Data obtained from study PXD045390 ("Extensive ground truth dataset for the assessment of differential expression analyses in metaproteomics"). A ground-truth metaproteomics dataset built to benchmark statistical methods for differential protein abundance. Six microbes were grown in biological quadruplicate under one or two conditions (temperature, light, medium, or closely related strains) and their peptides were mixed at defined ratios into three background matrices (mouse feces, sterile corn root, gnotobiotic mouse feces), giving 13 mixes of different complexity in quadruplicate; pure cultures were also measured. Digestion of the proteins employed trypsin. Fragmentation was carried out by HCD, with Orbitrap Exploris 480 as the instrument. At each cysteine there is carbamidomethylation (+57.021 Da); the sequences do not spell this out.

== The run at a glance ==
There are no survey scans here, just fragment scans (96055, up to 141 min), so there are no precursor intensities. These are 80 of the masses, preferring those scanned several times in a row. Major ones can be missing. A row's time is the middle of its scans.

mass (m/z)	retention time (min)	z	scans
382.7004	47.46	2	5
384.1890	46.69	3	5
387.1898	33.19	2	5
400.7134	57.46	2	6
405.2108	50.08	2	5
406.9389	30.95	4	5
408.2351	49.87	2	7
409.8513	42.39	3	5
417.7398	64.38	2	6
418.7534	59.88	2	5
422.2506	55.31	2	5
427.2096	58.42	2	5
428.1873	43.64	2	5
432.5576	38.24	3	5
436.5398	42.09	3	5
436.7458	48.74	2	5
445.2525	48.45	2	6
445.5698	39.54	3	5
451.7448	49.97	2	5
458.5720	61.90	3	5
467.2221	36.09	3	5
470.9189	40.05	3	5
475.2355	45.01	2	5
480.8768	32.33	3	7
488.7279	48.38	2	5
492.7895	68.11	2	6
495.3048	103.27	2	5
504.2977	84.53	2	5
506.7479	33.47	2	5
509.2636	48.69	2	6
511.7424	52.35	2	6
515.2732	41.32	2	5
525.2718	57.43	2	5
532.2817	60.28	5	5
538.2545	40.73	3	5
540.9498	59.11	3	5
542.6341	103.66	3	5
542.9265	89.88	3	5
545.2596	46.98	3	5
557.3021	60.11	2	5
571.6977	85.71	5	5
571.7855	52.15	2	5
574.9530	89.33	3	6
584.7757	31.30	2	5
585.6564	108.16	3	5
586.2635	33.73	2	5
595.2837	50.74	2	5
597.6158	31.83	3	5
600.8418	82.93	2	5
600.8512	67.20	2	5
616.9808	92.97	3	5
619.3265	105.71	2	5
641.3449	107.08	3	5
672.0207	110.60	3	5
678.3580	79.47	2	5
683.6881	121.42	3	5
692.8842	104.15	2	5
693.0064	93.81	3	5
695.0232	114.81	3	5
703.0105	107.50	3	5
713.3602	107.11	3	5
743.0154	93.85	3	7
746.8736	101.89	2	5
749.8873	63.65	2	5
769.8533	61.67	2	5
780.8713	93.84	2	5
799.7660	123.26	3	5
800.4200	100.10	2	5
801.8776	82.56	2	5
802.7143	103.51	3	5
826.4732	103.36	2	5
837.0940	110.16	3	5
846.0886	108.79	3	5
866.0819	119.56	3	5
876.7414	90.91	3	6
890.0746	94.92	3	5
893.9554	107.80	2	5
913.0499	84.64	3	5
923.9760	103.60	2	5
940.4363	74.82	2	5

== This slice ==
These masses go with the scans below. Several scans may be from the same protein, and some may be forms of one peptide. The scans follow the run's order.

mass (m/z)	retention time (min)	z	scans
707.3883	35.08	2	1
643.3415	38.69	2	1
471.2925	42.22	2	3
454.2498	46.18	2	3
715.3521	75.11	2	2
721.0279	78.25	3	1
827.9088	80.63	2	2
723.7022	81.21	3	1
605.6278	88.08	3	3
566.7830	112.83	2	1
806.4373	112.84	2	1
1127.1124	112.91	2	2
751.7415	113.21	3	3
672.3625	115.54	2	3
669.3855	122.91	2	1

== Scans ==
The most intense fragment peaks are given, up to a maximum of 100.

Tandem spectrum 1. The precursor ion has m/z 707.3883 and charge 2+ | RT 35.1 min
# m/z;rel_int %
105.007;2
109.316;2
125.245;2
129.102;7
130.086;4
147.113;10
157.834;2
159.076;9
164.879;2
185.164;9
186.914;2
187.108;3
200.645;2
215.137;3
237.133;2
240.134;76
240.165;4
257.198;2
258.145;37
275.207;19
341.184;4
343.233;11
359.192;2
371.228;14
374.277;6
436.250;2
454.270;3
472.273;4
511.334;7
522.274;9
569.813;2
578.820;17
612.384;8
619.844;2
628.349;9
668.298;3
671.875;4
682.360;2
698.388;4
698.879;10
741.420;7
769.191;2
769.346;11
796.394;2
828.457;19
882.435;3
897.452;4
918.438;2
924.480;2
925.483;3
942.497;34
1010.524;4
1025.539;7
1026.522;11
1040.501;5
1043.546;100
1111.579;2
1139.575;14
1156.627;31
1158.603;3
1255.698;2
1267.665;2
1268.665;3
Top candidate: ASVITNSETHVKK 99%
From: Alcohol dehydrogenase 2 (RL3344, Q1MDZ6, Rhizobium johnstonii)
Peak assignments:
y1-18	129.102
y1-17	130.086
y1	147.113
b2	159.076
int(SV)	187.108
int(IT)	215.137
int(HV)	237.133
b3-18	240.134
y2-18	257.198
b3	258.145
y2	275.207
a4	343.233
b4	371.228
y3	374.277
b5-18	454.270
b5	472.273
y4	511.334
y9(2+)	522.274
y10-18(2+)	569.813
y10(2+)	578.820
y5	612.384
y11-17(2+)	619.844
y11(2+)	628.349
y12(2+)	671.875
p-18(2+)	698.388
p-17(2+)	698.879
y6	741.420
y7	828.457
y8-18	924.480
y8-17	925.483
y8	942.497
y9-18	1025.539
y9-17	1026.522
b10	1040.501
y9	1043.546
a11	1111.579
b11	1139.575
y10	1156.627
y11	1255.698
b12	1267.665
b12 isotope	1268.665

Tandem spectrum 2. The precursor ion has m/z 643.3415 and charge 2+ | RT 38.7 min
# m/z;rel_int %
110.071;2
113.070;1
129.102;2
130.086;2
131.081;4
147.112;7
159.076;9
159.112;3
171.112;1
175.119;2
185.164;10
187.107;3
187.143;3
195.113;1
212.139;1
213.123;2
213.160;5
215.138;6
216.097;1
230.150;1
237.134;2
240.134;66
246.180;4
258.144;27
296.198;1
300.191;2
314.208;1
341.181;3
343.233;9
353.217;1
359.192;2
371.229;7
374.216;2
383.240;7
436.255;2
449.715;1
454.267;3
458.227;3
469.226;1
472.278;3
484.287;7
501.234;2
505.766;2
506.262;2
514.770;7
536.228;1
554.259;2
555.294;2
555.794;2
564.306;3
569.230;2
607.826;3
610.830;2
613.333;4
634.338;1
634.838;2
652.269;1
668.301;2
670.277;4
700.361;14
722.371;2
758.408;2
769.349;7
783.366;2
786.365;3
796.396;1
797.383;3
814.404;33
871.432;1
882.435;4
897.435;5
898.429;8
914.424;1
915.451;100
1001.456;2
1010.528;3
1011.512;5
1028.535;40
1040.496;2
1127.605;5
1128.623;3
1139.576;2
Compared with scan 1, this peptide measures about 128.09 Da lighter. The peaks in common include scan 1's b2, b3, b4, b5, b10, b11 and y1. Moved by the same mass: scan 1's y3 to 246.180 (y2 here), y4 to 383.240 (y3 here), y5 to 484.287 (y4 here), y6 to 613.333 (y5 here), y7 to 700.361 (y6 here).
Top candidate: ASVITNSETHVK 99%
From: Alcohol dehydrogenase 2 (RL3344, Q1MDZ6, Rhizobium johnstonii)
Peak assignments:
H immonium	110.071
y1-18	129.102
y1-17	130.086
a2	131.081
y1	147.112
b2	159.076
int(SV-28)	159.112
int(VI-28)	185.164
int(SV)	187.107
int(IT-28)	187.143
int(VI)	213.160
int(IT)	215.138
int(TN)	216.097
a3	230.150
int(HV)	237.134
b3-18	240.134
y2	246.180
b3	258.144
int(VIT-18)	296.198
int(SVI)	300.191
int(VIT)	314.208
a4	343.233
b4-18	353.217
b4	371.229
y3	383.240
y8-17(2+)	449.715
b5-18	454.267
y8(2+)	458.227
b5	472.278
y4	484.287
y9-18(2+)	505.766
y9-17(2+)	506.262
y9(2+)	514.770
y10-17(2+)	555.794
y10(2+)	564.306
y11(2+)	607.826
y5	613.333
p-18(2+)	634.338
y6	700.361
y7-18	796.396
y7-17	797.383
y7	814.404
y8-18	897.435
y8-17	898.429
y8	915.451
y9-18	1010.528
y9-17	1011.512
y9	1028.535
b10	1040.496
y10	1127.605
b11	1139.576

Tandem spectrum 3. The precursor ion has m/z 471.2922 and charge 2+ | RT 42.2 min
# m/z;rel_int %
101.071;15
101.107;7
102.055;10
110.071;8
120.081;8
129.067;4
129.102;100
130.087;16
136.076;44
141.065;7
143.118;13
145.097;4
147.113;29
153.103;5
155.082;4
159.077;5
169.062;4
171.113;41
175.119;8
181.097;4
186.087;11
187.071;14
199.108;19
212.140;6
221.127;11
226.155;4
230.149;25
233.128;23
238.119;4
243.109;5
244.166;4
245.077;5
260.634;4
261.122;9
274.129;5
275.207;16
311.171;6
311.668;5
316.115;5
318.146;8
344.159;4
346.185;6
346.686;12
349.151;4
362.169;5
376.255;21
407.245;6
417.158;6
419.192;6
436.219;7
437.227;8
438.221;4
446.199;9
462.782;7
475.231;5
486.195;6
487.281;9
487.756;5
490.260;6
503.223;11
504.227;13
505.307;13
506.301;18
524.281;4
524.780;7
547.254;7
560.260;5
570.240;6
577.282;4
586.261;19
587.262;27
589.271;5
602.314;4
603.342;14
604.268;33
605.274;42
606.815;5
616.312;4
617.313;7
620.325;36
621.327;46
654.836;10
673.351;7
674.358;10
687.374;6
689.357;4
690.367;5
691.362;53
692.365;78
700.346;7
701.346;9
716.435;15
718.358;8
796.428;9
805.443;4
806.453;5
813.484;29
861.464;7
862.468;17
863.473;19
Top candidate: KPLLVTDR 90%
From: Alcohol dehydrogenase 2 (RL3344, Q1MDZ6, Rhizobium johnstonii)
Peak assignments:
a1	101.107
y1	175.119
b2	226.155
y7(2+)	407.245
p-17(2+)	462.782
y4	490.260
y5	603.342
y6	716.435
y7	813.484
Likely also present: TPYGQGLADETKK [z=3] - y1 147.113, b2 199.108, y2 275.207, b3 362.169, y3 376.255, b4 419.192, b5 547.254, y5 620.325, y6 691.362, y8 861.464

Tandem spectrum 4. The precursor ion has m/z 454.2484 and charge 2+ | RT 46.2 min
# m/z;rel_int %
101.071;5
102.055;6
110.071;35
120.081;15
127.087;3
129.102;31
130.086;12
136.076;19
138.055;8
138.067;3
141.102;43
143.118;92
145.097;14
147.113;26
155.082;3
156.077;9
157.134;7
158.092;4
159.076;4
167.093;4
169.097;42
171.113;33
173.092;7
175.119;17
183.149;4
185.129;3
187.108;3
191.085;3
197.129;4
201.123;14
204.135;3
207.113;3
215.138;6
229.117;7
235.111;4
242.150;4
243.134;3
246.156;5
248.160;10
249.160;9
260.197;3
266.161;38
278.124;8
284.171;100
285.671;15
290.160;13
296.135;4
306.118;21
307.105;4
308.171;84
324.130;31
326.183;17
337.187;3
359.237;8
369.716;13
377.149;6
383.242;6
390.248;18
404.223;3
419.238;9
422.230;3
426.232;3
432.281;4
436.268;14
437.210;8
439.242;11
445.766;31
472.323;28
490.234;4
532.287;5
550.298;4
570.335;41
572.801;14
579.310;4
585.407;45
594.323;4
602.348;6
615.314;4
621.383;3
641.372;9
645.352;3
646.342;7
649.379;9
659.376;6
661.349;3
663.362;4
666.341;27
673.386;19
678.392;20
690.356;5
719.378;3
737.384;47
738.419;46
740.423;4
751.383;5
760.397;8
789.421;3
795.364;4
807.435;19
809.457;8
Top candidate: GLASM(+15.99)AITK 99%
From: Alcohol dehydrogenase 2 (RL3344, Q1MDZ6, Rhizobium johnstonii)
Peak assignments:
y1-18	129.102
y1-17	130.086
a2	143.118
y1	147.113
b2	171.113
b3	242.150
y2	248.160
y5(2+)	290.160
y4	432.281
y5	579.310
y6-64	602.348
y6	666.341
y7-64	673.386
y7-18	719.378
y7	737.384
Likely also present: HDALLLAR [z=2] - y1 175.119, y2 246.156, b3 324.130, y3 359.237, b4 437.210, y4 472.323, b5 550.298, y5 585.407

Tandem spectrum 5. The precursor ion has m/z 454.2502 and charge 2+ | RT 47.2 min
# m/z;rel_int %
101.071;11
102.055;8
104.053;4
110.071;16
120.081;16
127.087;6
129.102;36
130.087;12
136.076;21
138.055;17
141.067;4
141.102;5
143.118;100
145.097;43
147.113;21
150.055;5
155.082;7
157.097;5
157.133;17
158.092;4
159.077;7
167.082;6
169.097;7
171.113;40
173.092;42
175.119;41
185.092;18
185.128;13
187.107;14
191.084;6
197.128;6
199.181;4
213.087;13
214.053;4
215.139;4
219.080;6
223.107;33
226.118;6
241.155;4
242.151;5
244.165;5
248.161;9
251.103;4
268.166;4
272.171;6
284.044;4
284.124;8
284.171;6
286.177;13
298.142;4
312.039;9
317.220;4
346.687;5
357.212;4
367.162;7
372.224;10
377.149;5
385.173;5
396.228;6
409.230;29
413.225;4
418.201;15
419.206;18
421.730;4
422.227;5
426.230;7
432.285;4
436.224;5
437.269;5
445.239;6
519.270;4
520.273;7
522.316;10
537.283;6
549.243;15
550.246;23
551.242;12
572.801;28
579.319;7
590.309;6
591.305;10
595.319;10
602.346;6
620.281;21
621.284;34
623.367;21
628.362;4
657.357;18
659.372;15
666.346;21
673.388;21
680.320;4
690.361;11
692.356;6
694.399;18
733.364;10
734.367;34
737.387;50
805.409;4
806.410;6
Same precursor as scan 4. The peaks in common include that scan's b2, b3, y1, y2, y4, y5, y6 and y7.
Top candidate: GLASM(+15.99)AITK 99%
From: Alcohol dehydrogenase 2 (RL3344, Q1MDZ6, Rhizobium johnstonii)
Peak assignments:
M immonium	104.053
y1-18	129.102
y1-17	130.087
a2	143.118
y1	147.113
b2	171.113
b3	242.151
y2	248.161
int(ASM(+15.99)A)	377.149
y4	432.285
p-18(2+)	445.239
y5	579.319
y6	666.346
y7-64	673.388
y7	737.387
Likely also present: TALAMGADR [z=2] - b2 173.092, y1 175.119, b3 286.177, b4 357.212, y5 549.243, y6 620.281, y7 733.364

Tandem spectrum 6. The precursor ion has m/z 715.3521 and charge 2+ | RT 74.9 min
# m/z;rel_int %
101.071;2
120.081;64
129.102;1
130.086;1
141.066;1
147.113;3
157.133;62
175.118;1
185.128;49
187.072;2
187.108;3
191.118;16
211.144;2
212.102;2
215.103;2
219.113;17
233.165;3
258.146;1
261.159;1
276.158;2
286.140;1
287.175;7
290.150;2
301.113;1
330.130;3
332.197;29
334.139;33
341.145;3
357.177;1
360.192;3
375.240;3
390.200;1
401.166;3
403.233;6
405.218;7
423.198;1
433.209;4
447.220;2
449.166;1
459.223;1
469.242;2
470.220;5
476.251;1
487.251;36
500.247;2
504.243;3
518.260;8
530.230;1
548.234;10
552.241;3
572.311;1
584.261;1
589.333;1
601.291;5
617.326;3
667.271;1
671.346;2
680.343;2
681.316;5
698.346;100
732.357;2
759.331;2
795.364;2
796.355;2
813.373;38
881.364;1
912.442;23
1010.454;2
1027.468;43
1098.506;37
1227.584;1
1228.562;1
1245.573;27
Top candidate: AIFADVDPNPNEK 99%
From: Alcohol dehydrogenase 2 (RL3344, Q1MDZ6, Rhizobium johnstonii)
Peak assignments:
F immonium	120.081
y1-18	129.102
y1-17	130.086
y1	147.113
a2	157.133
b2	185.128
int(AD)	187.072
int(DV-28)	187.108
int(FA-28)	191.118
int(PN)	212.102
int(DV)	215.103
int(FA)	219.113
int(IF-28)	233.165
y2-18	258.146
int(IF)	261.159
y2	276.158
int(ADV)	286.140
int(DVD)	330.130
b3	332.197
int(FAD)	334.139
int(PNE)	341.145
a4	375.240
y3	390.200
int(ADVD)	401.166
b4	403.233
int(PNPN)	423.198
int(FADV)	433.209
int(IFAD)	447.220
y4-18	469.242
y4-17	470.220
y4	487.251
b5-18	500.247
b5	518.260
int(PNPNE)	552.241
y5-17	584.261
a6	589.333
y5	601.291
b6	617.326
y6-17	681.316
y6	698.346
b7	732.357
y7-18	795.364
y7	813.373
y8	912.442
y9	1027.468
y10	1098.506
y11	1245.573

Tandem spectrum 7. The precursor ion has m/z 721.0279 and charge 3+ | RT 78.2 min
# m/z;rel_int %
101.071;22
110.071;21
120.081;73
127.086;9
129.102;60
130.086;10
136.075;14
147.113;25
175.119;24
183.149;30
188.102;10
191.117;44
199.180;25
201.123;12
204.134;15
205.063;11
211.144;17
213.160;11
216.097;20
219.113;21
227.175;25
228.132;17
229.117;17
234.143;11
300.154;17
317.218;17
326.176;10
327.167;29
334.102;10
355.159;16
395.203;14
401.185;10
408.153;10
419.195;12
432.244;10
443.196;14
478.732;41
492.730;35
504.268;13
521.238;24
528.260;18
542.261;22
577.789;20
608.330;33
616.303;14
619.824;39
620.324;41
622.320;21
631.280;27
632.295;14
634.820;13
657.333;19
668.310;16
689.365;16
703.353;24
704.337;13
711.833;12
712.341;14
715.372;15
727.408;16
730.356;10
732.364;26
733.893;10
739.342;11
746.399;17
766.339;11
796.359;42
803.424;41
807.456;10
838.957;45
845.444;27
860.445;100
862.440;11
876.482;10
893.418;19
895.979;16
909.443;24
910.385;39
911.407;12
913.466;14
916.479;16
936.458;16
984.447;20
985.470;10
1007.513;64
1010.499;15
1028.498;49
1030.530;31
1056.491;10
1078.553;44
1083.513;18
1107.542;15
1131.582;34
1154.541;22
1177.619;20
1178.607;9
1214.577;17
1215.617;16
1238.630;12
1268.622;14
Top candidate: AFKDGGHDGVVAFGGGSGLDLGK 99%
From: Alcohol dehydrogenase 2 (RL3344, Q1MDZ6, Rhizobium johnstonii)
Peak assignments:
H immonium	110.071
F immonium	120.081
y1-18	129.102
y1-17	130.086
y1	147.113
a2	191.117
y2	204.134
b2	219.113
y3	317.218
y4	432.244
b9(2+)	443.196
b10(2+)	492.730
b11(2+)	542.261
b12(2+)	577.789
y8	746.399
y9	803.424
y10	860.445
b10	984.447
y11	1007.513
y12	1078.553
b11	1083.513
y13	1177.619

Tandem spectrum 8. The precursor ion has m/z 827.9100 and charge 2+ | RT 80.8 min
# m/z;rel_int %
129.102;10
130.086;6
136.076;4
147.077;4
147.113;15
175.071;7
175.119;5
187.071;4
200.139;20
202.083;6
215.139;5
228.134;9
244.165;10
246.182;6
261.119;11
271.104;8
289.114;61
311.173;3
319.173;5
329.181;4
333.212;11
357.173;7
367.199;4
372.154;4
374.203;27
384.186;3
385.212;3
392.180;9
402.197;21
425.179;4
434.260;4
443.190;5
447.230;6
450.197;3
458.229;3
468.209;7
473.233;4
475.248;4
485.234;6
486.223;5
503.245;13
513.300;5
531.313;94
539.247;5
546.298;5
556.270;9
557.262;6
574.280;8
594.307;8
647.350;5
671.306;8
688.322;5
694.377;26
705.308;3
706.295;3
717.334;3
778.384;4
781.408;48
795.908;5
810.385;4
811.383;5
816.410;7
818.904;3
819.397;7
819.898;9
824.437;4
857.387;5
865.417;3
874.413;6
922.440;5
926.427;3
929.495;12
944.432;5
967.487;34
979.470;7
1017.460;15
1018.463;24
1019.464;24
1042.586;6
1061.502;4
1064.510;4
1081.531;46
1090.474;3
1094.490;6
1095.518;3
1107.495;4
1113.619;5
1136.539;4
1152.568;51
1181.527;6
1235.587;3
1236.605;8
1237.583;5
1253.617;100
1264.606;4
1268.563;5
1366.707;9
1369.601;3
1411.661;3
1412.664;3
Top candidate: SSNITANWSYPTSVK 99%
From: Alcohol dehydrogenase 2 (RL3344, Q1MDZ6, Rhizobium johnstonii)
Peak assignments:
y1-18	129.102
y1-17	130.086
Y immonium	136.076
a2	147.077
y1	147.113
b2	175.071
int(NI-28)	200.139
int(SN)	202.083
int(IT)	215.139
int(NI)	228.134
y2	246.182
a3	261.119
b3-18	271.104
b3	289.114
int(NIT-18)	311.173
int(NIT)	329.181
y3	333.212
a4	374.203
b4-18	384.186
b4	402.197
y4	434.260
a5	475.248
b5-18	485.234
b5-17	486.223
b5	503.245
y5-18	513.300
y5	531.313
b6-18	556.270
b6	574.280
b7	688.322
y6	694.377
y7	781.408
p-18(2+)	818.904
p-17(2+)	819.397
p-17(2+) isotope	819.898
b8	874.413
y8	967.487
y9-17	1064.510
y9	1081.531
y10	1152.568
y11	1253.617
y12	1366.707

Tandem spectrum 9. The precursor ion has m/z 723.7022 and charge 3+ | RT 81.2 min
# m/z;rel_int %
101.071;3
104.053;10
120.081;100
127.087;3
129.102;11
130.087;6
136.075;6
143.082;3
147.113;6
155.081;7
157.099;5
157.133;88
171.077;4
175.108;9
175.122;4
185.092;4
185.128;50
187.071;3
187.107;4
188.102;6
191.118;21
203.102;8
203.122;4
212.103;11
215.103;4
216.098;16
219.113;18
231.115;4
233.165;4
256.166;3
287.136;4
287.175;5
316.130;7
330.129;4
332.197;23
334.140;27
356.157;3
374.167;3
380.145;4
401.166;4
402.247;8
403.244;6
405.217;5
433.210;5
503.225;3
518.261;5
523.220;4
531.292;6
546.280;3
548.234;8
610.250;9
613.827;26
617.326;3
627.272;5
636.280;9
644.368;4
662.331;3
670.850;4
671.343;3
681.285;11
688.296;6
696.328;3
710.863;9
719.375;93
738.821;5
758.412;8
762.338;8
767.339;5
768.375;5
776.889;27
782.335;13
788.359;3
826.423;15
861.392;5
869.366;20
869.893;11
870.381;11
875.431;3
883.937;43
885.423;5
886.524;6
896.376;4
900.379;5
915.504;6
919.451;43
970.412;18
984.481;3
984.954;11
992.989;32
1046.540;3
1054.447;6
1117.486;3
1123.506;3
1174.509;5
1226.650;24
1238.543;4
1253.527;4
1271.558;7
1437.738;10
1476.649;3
Relative to scan 6, this peptide measures about 739.40 Da heavier. Recurring here: scan 6's b2, b3, b5 and b6. Moved by the same mass: that scan's y4 to 1226.650 (y11 here), y6 to 1437.738 (y13 here).
Top candidate: AIFADVDPNPNEKNLEAGVR 99%
From: Alcohol dehydrogenase 2 (RL3344, Q1MDZ6, Rhizobium johnstonii)
Peak assignments:
F immonium	120.081
a2	157.133
y1	175.122
b2	185.128
int(AD)	187.071
int(DV-28)	187.107
int(FA-28)	191.118
int(PN)	212.103
int(DV)	215.103
int(FA)	219.113
int(DVD)	330.129
b3	332.197
int(FAD)	334.140
int(ADVD)	401.166
y4	402.247
b5	518.261
y5	531.292
y11(2+)	613.827
b6	617.326
y6	644.368
y12-17(2+)	662.331
y12(2+)	670.850
y13-17(2+)	710.863
y13(2+)	719.375
y7	758.412
y14-17(2+)	768.375
y14(2+)	776.889
y15(2+)	826.423
b16-18(2+)	875.431
y16(2+)	883.937
y17(2+)	919.451
y18-17(2+)	984.481
y18(2+)	992.989
y11	1226.650
y13	1437.738
Likely also present: TTMVYVTHDQVEAMTMADK [z=3] - y1 147.113, b2 203.102, b4 433.210, y7 767.339, y10 1123.506, y11 1238.543, y13 1476.649

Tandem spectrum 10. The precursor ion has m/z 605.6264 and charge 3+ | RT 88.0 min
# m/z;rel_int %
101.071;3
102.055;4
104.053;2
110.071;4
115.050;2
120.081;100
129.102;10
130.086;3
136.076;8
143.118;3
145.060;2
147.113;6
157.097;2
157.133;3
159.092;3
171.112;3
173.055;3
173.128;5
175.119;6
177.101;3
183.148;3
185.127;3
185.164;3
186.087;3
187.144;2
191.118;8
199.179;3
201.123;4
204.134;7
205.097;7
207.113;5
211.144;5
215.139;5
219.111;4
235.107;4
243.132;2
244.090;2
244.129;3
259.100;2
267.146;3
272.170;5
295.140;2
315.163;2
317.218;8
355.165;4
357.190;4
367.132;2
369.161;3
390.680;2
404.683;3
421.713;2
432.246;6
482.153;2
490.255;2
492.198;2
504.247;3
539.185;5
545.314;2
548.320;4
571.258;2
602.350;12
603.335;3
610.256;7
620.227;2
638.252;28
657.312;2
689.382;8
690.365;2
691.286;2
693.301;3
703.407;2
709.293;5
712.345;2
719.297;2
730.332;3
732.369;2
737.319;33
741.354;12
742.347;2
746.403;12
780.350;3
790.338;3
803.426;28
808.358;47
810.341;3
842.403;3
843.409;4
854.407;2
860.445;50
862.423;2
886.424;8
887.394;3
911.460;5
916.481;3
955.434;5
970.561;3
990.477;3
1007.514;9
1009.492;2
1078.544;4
Against scan 7, this peptide measures about 346.20 Da lighter. The peaks in common include scan 7's y2, y3, y4, y8, y9, y10, y11 and y12. Moved by the same mass, divided by the ion's charge: that scan's b10 to 638.252 (b7 here), b11 to 737.319 (b8 here), b11(2+) to 369.161 (b8(2+) here), b12(2+) to 404.683 (b9(2+) here).
Top candidate: DGGHDGVVAFGGGSGLDLGK 99%
From: Alcohol dehydrogenase 2 (RL3344, Q1MDZ6, Rhizobium johnstonii)
Peak assignments:
H immonium	110.071
int(GG)	115.050
F immonium	120.081
y1-18	129.102
y1-17	130.086
int(VA-28)	143.118
a2	145.060
y1	147.113
int(GV)	157.097
int(VA)	171.112
b2	173.055
int(FG-28)	177.101
int(AF-28)	191.118
y2	204.134
int(FG)	205.097
int(AF)	219.111
y3	317.218
b4	367.132
b8(2+)	369.161
b9(2+)	404.683
y4	432.246
b6	539.185
y6	602.350
a7	610.256
b7	638.252
y7	689.382
b8	737.319
y8	746.403
y9	803.426
b9	808.358
y10	860.445
b10	955.434
y11	1007.514
y12	1078.544

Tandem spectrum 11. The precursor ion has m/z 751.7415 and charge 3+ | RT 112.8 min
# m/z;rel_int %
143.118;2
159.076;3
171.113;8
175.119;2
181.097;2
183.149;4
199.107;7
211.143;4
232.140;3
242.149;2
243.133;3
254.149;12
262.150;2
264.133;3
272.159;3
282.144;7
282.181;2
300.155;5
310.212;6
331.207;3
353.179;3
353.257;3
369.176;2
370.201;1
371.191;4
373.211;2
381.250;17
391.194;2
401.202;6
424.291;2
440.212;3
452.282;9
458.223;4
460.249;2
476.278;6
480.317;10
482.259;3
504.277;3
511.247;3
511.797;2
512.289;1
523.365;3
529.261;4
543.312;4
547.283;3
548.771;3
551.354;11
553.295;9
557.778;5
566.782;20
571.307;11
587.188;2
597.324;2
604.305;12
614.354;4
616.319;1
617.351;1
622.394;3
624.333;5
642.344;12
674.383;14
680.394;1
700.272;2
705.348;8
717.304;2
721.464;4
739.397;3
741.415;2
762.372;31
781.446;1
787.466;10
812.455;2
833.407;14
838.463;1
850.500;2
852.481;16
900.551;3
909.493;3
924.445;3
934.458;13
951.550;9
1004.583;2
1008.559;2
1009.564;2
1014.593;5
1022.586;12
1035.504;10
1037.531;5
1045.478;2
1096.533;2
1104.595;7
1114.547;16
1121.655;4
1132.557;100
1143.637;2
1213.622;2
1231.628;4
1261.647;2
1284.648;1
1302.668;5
Top candidate: ASLEGIAPIVAVPTTAGTGSEVGR 99%
From: Alcohol dehydrogenase 2 (RL3344, Q1MDZ6, Rhizobium johnstonii)
Peak assignments:
int(GI-28)	143.118
b2	159.076
int(GI)	171.113
y1	175.119
int(PT-18)	181.097
int(PI-28)	183.149
int(PT)	199.107
int(PI)	211.143
y2	232.140
int(GIA)	242.149
int(LE)	243.133
b3-18	254.149
b3	272.159
int(LEG-18)	282.144
int(IAP)	282.181
int(LEG)	300.155
int(PIV)	310.212
y3	331.207
y7(2+)	353.179
int(EGIA)	371.191
a4	373.211
int(APIV)	381.250
b4	401.202
b5-18	440.212
b5	458.223
y4	460.249
int(PIVAV)	480.317
int(PTTAGT)	529.261
a6	543.312
y5	547.283
b6-18	553.295
y12-18(2+)	557.778
y12(2+)	566.782
b6	571.307
y6	604.305
a7	614.354
y13(2+)	616.319
b7-18	624.333
b7	642.344
y7	705.348
b8	739.397
y8	762.372
y9	833.407
b9	852.481
y10	934.458
b10	951.550
b11-18	1004.583
b11	1022.586
y11	1035.504
y12-18	1114.547
b12	1121.655
y12	1132.557
y13-18	1213.622
y13	1231.628
y14-18	1284.648
y14	1302.668
Likely also present: GDTSENLIGLLESR [z=2] - y2 262.150, y3 391.194, y4 504.277, y6 674.383, b7 717.304, y7 787.466, y8 900.551, y9 1014.593, y10 1143.637

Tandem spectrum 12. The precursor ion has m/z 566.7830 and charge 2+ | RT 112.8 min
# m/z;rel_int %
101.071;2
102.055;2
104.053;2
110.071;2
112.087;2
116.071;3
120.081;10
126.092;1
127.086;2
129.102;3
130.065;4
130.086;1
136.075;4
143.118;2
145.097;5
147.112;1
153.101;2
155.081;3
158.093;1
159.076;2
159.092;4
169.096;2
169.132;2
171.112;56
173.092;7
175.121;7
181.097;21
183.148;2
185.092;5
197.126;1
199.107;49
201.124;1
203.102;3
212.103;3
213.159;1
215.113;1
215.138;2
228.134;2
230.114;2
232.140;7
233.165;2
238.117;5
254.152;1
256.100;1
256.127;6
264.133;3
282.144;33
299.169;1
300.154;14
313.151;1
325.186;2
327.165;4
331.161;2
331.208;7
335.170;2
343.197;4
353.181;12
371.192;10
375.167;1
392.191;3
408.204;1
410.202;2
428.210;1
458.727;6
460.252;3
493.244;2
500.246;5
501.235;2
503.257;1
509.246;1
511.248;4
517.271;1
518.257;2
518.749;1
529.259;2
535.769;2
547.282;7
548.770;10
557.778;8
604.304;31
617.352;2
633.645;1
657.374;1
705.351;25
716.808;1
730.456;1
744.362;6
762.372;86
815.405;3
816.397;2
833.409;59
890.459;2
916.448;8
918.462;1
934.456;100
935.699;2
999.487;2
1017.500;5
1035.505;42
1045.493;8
Compared with scan 11, the neutral mass is about 1120.65 Da lighter. The peaks in common include scan 11's y5, y6, y7, y7(2+), y8, y9, y10 and y11.
Top candidate: PTTAGTGSEVGR 99%
From: Alcohol dehydrogenase 2 (RL3344, Q1MDZ6, Rhizobium johnstonii)
Peak assignments:
E immonium	102.055
R-17 immonium	112.087
int(TA-28)	145.097
int(TA-18)	155.081
y1-17	158.093
int(GT)	159.076
a2	171.112
int(TA)	173.092
y1	175.121
b2-18	181.097
int(TT-18)	185.092
b2	199.107
int(TT)	203.102
int(TAG-18)	212.103
y2-17	215.113
int(TAG)	230.114
y2	232.140
b3-18	282.144
b3	300.154
int(TTAG)	331.161
y3	331.208
a4	343.197
y7(2+)	353.181
b4	371.192
y9-18(2+)	408.204
b5-18	410.202
b5	428.210
y10-18(2+)	458.727
y4	460.252
y11-18(2+)	509.246
b6-18	511.248
y11(2+)	518.257
b6	529.259
y5	547.282
p-18(2+)	557.778
y6	604.304
y7	705.351
y8-18	744.362
y8	762.372
y9-18	815.405
y9	833.409
y10-18	916.448
y10	934.456
y11-18	1017.500
y11	1035.505

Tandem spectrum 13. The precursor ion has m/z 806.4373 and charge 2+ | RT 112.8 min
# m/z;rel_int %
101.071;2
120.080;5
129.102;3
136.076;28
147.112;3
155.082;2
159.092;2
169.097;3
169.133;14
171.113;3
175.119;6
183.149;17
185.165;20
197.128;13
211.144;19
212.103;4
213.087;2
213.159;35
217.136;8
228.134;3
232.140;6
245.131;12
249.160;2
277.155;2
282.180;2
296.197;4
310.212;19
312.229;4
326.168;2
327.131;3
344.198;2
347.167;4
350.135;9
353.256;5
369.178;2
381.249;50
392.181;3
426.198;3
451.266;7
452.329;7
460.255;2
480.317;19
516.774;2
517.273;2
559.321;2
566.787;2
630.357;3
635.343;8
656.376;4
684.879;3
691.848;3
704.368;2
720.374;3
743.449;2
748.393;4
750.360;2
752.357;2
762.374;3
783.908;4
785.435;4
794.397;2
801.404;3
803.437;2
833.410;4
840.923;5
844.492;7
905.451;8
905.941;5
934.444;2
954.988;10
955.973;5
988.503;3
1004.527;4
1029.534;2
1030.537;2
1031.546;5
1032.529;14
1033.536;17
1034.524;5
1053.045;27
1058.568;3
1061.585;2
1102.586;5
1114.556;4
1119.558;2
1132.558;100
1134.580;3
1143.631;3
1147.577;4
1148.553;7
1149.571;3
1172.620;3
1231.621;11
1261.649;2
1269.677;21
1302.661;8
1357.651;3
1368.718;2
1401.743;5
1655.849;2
Relative to scan 12, this peptide measures about 479.31 Da heavier. Shared peaks include scan 12's y1, y2, y4, y8 and y9.
Top candidate: PIVAVPTTAGTGSEVGR 99%
From: Alcohol dehydrogenase 2 (RL3344, Q1MDZ6, Rhizobium johnstonii)
Peak assignments:
y1	175.119
a2	183.149
b2	211.144
y2	232.140
b3	310.212
a4	353.256
b4	381.249
y4	460.255
b5	480.317
y12(2+)	566.787
y8	762.374
y9	833.410
y12-18	1114.556
y12	1132.558
y13	1231.621
y14	1302.661
y15	1401.743

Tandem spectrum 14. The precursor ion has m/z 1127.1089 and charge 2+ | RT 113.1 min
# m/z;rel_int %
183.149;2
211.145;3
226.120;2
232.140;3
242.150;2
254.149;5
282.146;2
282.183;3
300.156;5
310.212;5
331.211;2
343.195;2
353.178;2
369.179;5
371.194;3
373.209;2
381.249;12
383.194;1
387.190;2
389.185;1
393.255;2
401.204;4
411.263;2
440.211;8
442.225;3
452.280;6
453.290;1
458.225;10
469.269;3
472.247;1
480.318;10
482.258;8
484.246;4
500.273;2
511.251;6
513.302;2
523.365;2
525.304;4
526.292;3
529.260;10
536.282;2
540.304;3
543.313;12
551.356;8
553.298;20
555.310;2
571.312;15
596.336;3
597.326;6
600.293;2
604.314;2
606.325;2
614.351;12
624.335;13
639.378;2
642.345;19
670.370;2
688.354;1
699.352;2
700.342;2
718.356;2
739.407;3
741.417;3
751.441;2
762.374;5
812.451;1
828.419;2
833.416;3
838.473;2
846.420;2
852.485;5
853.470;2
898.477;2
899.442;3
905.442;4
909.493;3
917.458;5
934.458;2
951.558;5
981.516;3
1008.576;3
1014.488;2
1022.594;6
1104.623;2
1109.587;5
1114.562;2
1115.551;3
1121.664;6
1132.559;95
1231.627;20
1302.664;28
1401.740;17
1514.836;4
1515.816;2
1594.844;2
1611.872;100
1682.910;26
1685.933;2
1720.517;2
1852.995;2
Same neutral mass as scan 11, at another charge and at about the same time. The peaks in common include that scan's y3, y6, y8, y9, y10, y12, y13 and y14.
Top candidate: ASLEGIAPIVAVPTTAGTGSEVGR 99%
From: Alcohol dehydrogenase 2 (RL3344, Q1MDZ6, Rhizobium johnstonii)
Peak assignments:
int(PI-28)	183.149
int(PI)	211.145
y2	232.140
int(GIA)	242.150
b3-18	254.149
int(LEG-18)	282.146
int(IAP)	282.183
int(LEG)	300.156
int(PIV)	310.212
y3	331.211
int(EGIA)	371.194
a4	373.209
int(APIV)	381.249
b4-18	383.194
int(SLEG)	387.190
b4	401.204
b5-18	440.211
b5	458.225
int(PIVAV)	480.318
int(PTTAGT)	529.260
a6	543.313
b6-18	553.298
b6	571.312
y6	604.314
a7	614.351
b7-18	624.335
b7	642.345
b8	739.407
y8	762.374
y9	833.416
b9	852.485
y10	934.458
b10	951.558
b11	1022.594
y12-18	1114.562
y12-17	1115.551
b12	1121.664
y12	1132.559
y13	1231.627
y14	1302.664
y15	1401.740
y16	1514.836
y17-17	1594.844
y17	1611.872
y18	1682.910
y20	1852.995

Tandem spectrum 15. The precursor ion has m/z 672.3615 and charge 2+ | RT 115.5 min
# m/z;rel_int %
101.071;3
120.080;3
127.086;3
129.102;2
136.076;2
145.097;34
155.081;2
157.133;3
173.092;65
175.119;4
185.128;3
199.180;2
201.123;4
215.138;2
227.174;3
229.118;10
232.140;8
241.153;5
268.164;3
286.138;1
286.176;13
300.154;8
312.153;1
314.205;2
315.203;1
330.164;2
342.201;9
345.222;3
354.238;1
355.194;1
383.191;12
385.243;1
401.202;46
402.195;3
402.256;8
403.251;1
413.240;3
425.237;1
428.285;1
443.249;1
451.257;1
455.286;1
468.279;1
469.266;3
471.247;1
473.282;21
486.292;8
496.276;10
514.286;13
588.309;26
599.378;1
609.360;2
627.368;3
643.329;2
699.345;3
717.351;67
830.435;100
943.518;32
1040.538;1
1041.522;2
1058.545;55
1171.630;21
Top candidate: TALDILEDAGLGR 99%
From: Alcohol dehydrogenase 2 (RL3344, Q1MDZ6, Rhizobium johnstonii)
Peak assignments:
a2	145.097
b2-18	155.081
int(AL-28)	157.133
b2	173.092
y1	175.119
int(AL)	185.128
int(IL-28)	199.180
int(LD-28)	201.123
int(IL)	227.174
int(LD)	229.118
y2	232.140
b3-18	268.164
b3	286.176
int(ALD)	300.154
int(LDI)	342.201
y3	345.222
b4-18	383.191
b4	401.202
int(ALDI)	413.240
int(LDIL)	455.286
int(DILE)	471.247
y5	473.282
a5	486.292
b5-18	496.276
b5	514.286
y6	588.309
a6	599.378
b6-18	609.360
b6	627.368
y7-18	699.345
y7	717.351
y8	830.435
y9	943.518
y10-18	1040.538
y10-17	1041.522
y10	1058.545
y11	1171.630

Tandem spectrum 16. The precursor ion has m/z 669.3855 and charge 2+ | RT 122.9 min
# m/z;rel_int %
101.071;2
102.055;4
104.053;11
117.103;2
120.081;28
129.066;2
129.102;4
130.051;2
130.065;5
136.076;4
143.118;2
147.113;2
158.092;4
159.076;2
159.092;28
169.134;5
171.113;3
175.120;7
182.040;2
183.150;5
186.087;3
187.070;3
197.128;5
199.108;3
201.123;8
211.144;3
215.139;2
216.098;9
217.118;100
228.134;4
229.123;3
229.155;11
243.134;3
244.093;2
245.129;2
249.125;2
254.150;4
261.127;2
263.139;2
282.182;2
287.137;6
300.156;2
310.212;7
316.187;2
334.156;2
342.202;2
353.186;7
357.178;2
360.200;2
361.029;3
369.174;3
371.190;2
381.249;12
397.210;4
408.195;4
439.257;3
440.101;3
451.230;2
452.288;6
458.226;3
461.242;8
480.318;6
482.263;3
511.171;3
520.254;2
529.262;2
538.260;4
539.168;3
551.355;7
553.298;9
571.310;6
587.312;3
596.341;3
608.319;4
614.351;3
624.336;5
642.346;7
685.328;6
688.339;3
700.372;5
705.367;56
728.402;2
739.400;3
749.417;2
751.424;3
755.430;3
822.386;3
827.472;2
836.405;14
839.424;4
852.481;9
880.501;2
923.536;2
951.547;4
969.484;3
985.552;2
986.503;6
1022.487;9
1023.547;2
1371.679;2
Against scan 11, the neutral mass is about 915.45 Da lighter. The peaks in common include that scan's b2, b5, b6, b7, b8, b9 and b10. Shifted by that mass: scan 11's y12 to 217.118 (y2 here), y13 to 316.187 (y3 here).
Top candidate: ASLEGIAPIVAVPT 99%
From: Alcohol dehydrogenase 2 (RL3344, Q1MDZ6, Rhizobium johnstonii)
Peak assignments:
y1-18	102.055
b2	159.076
y2-18	199.108
y2	217.118
b3-18	254.150
int(IAP)	282.182
int(LEG)	300.156
int(PIV)	310.212
y3	316.187
int(EGIA)	371.190
int(APIV)	381.249
b5	458.226
int(PIVAV)	480.318
b6-18	553.298
b6	571.310
a7	614.351
b7-18	624.336
b7	642.346
b8	739.400
b9	852.481
b10	951.547

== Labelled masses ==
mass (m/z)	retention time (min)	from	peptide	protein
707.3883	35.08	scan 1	ASVITNSETHVKK	Alcohol dehydrogenase 2 (Q1MDZ6)
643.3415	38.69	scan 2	ASVITNSETHVK	Alcohol dehydrogenase 2 (Q1MDZ6)
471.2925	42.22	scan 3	KPLLVTDR	Alcohol dehydrogenase 2 (Q1MDZ6)
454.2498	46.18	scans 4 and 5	GLASM(+15.99)AITK	Alcohol dehydrogenase 2 (Q1MDZ6)
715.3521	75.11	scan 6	AIFADVDPNPNEK	Alcohol dehydrogenase 2 (Q1MDZ6)
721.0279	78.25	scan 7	AFKDGGHDGVVAFGGGSGLDLGK	Alcohol dehydrogenase 2 (Q1MDZ6)
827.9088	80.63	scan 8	SSNITANWSYPTSVK	Alcohol dehydrogenase 2 (Q1MDZ6)
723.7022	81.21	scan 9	AIFADVDPNPNEKNLEAGVR	Alcohol dehydrogenase 2 (Q1MDZ6)
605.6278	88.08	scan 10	DGGHDGVVAFGGGSGLDLGK	Alcohol dehydrogenase 2 (Q1MDZ6)
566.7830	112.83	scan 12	PTTAGTGSEVGR	Alcohol dehydrogenase 2 (Q1MDZ6)
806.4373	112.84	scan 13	PIVAVPTTAGTGSEVGR	Alcohol dehydrogenase 2 (Q1MDZ6)
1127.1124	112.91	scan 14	ASLEGIAPIVAVPTTAGTGSEVGR	Alcohol dehydrogenase 2 (Q1MDZ6)
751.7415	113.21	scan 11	ASLEGIAPIVAVPTTAGTGSEVGR	Alcohol dehydrogenase 2 (Q1MDZ6)
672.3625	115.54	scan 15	TALDILEDAGLGR	Alcohol dehydrogenase 2 (Q1MDZ6)
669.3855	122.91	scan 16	ASLEGIAPIVAVPT	Alcohol dehydrogenase 2 (Q1MDZ6)

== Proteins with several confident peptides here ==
- Scans 1, 2, 3, 4, 5, 6, 7, 8, 9, 10, 11, 12, 13, 14, 15 and 16: 14 peptides of Alcohol dehydrogenase 2 (RL3344, Q1MDZ6, Rhizobium johnstonii). These scans cover residues 2-16, 36-108 and 133-169 of its 383 residues.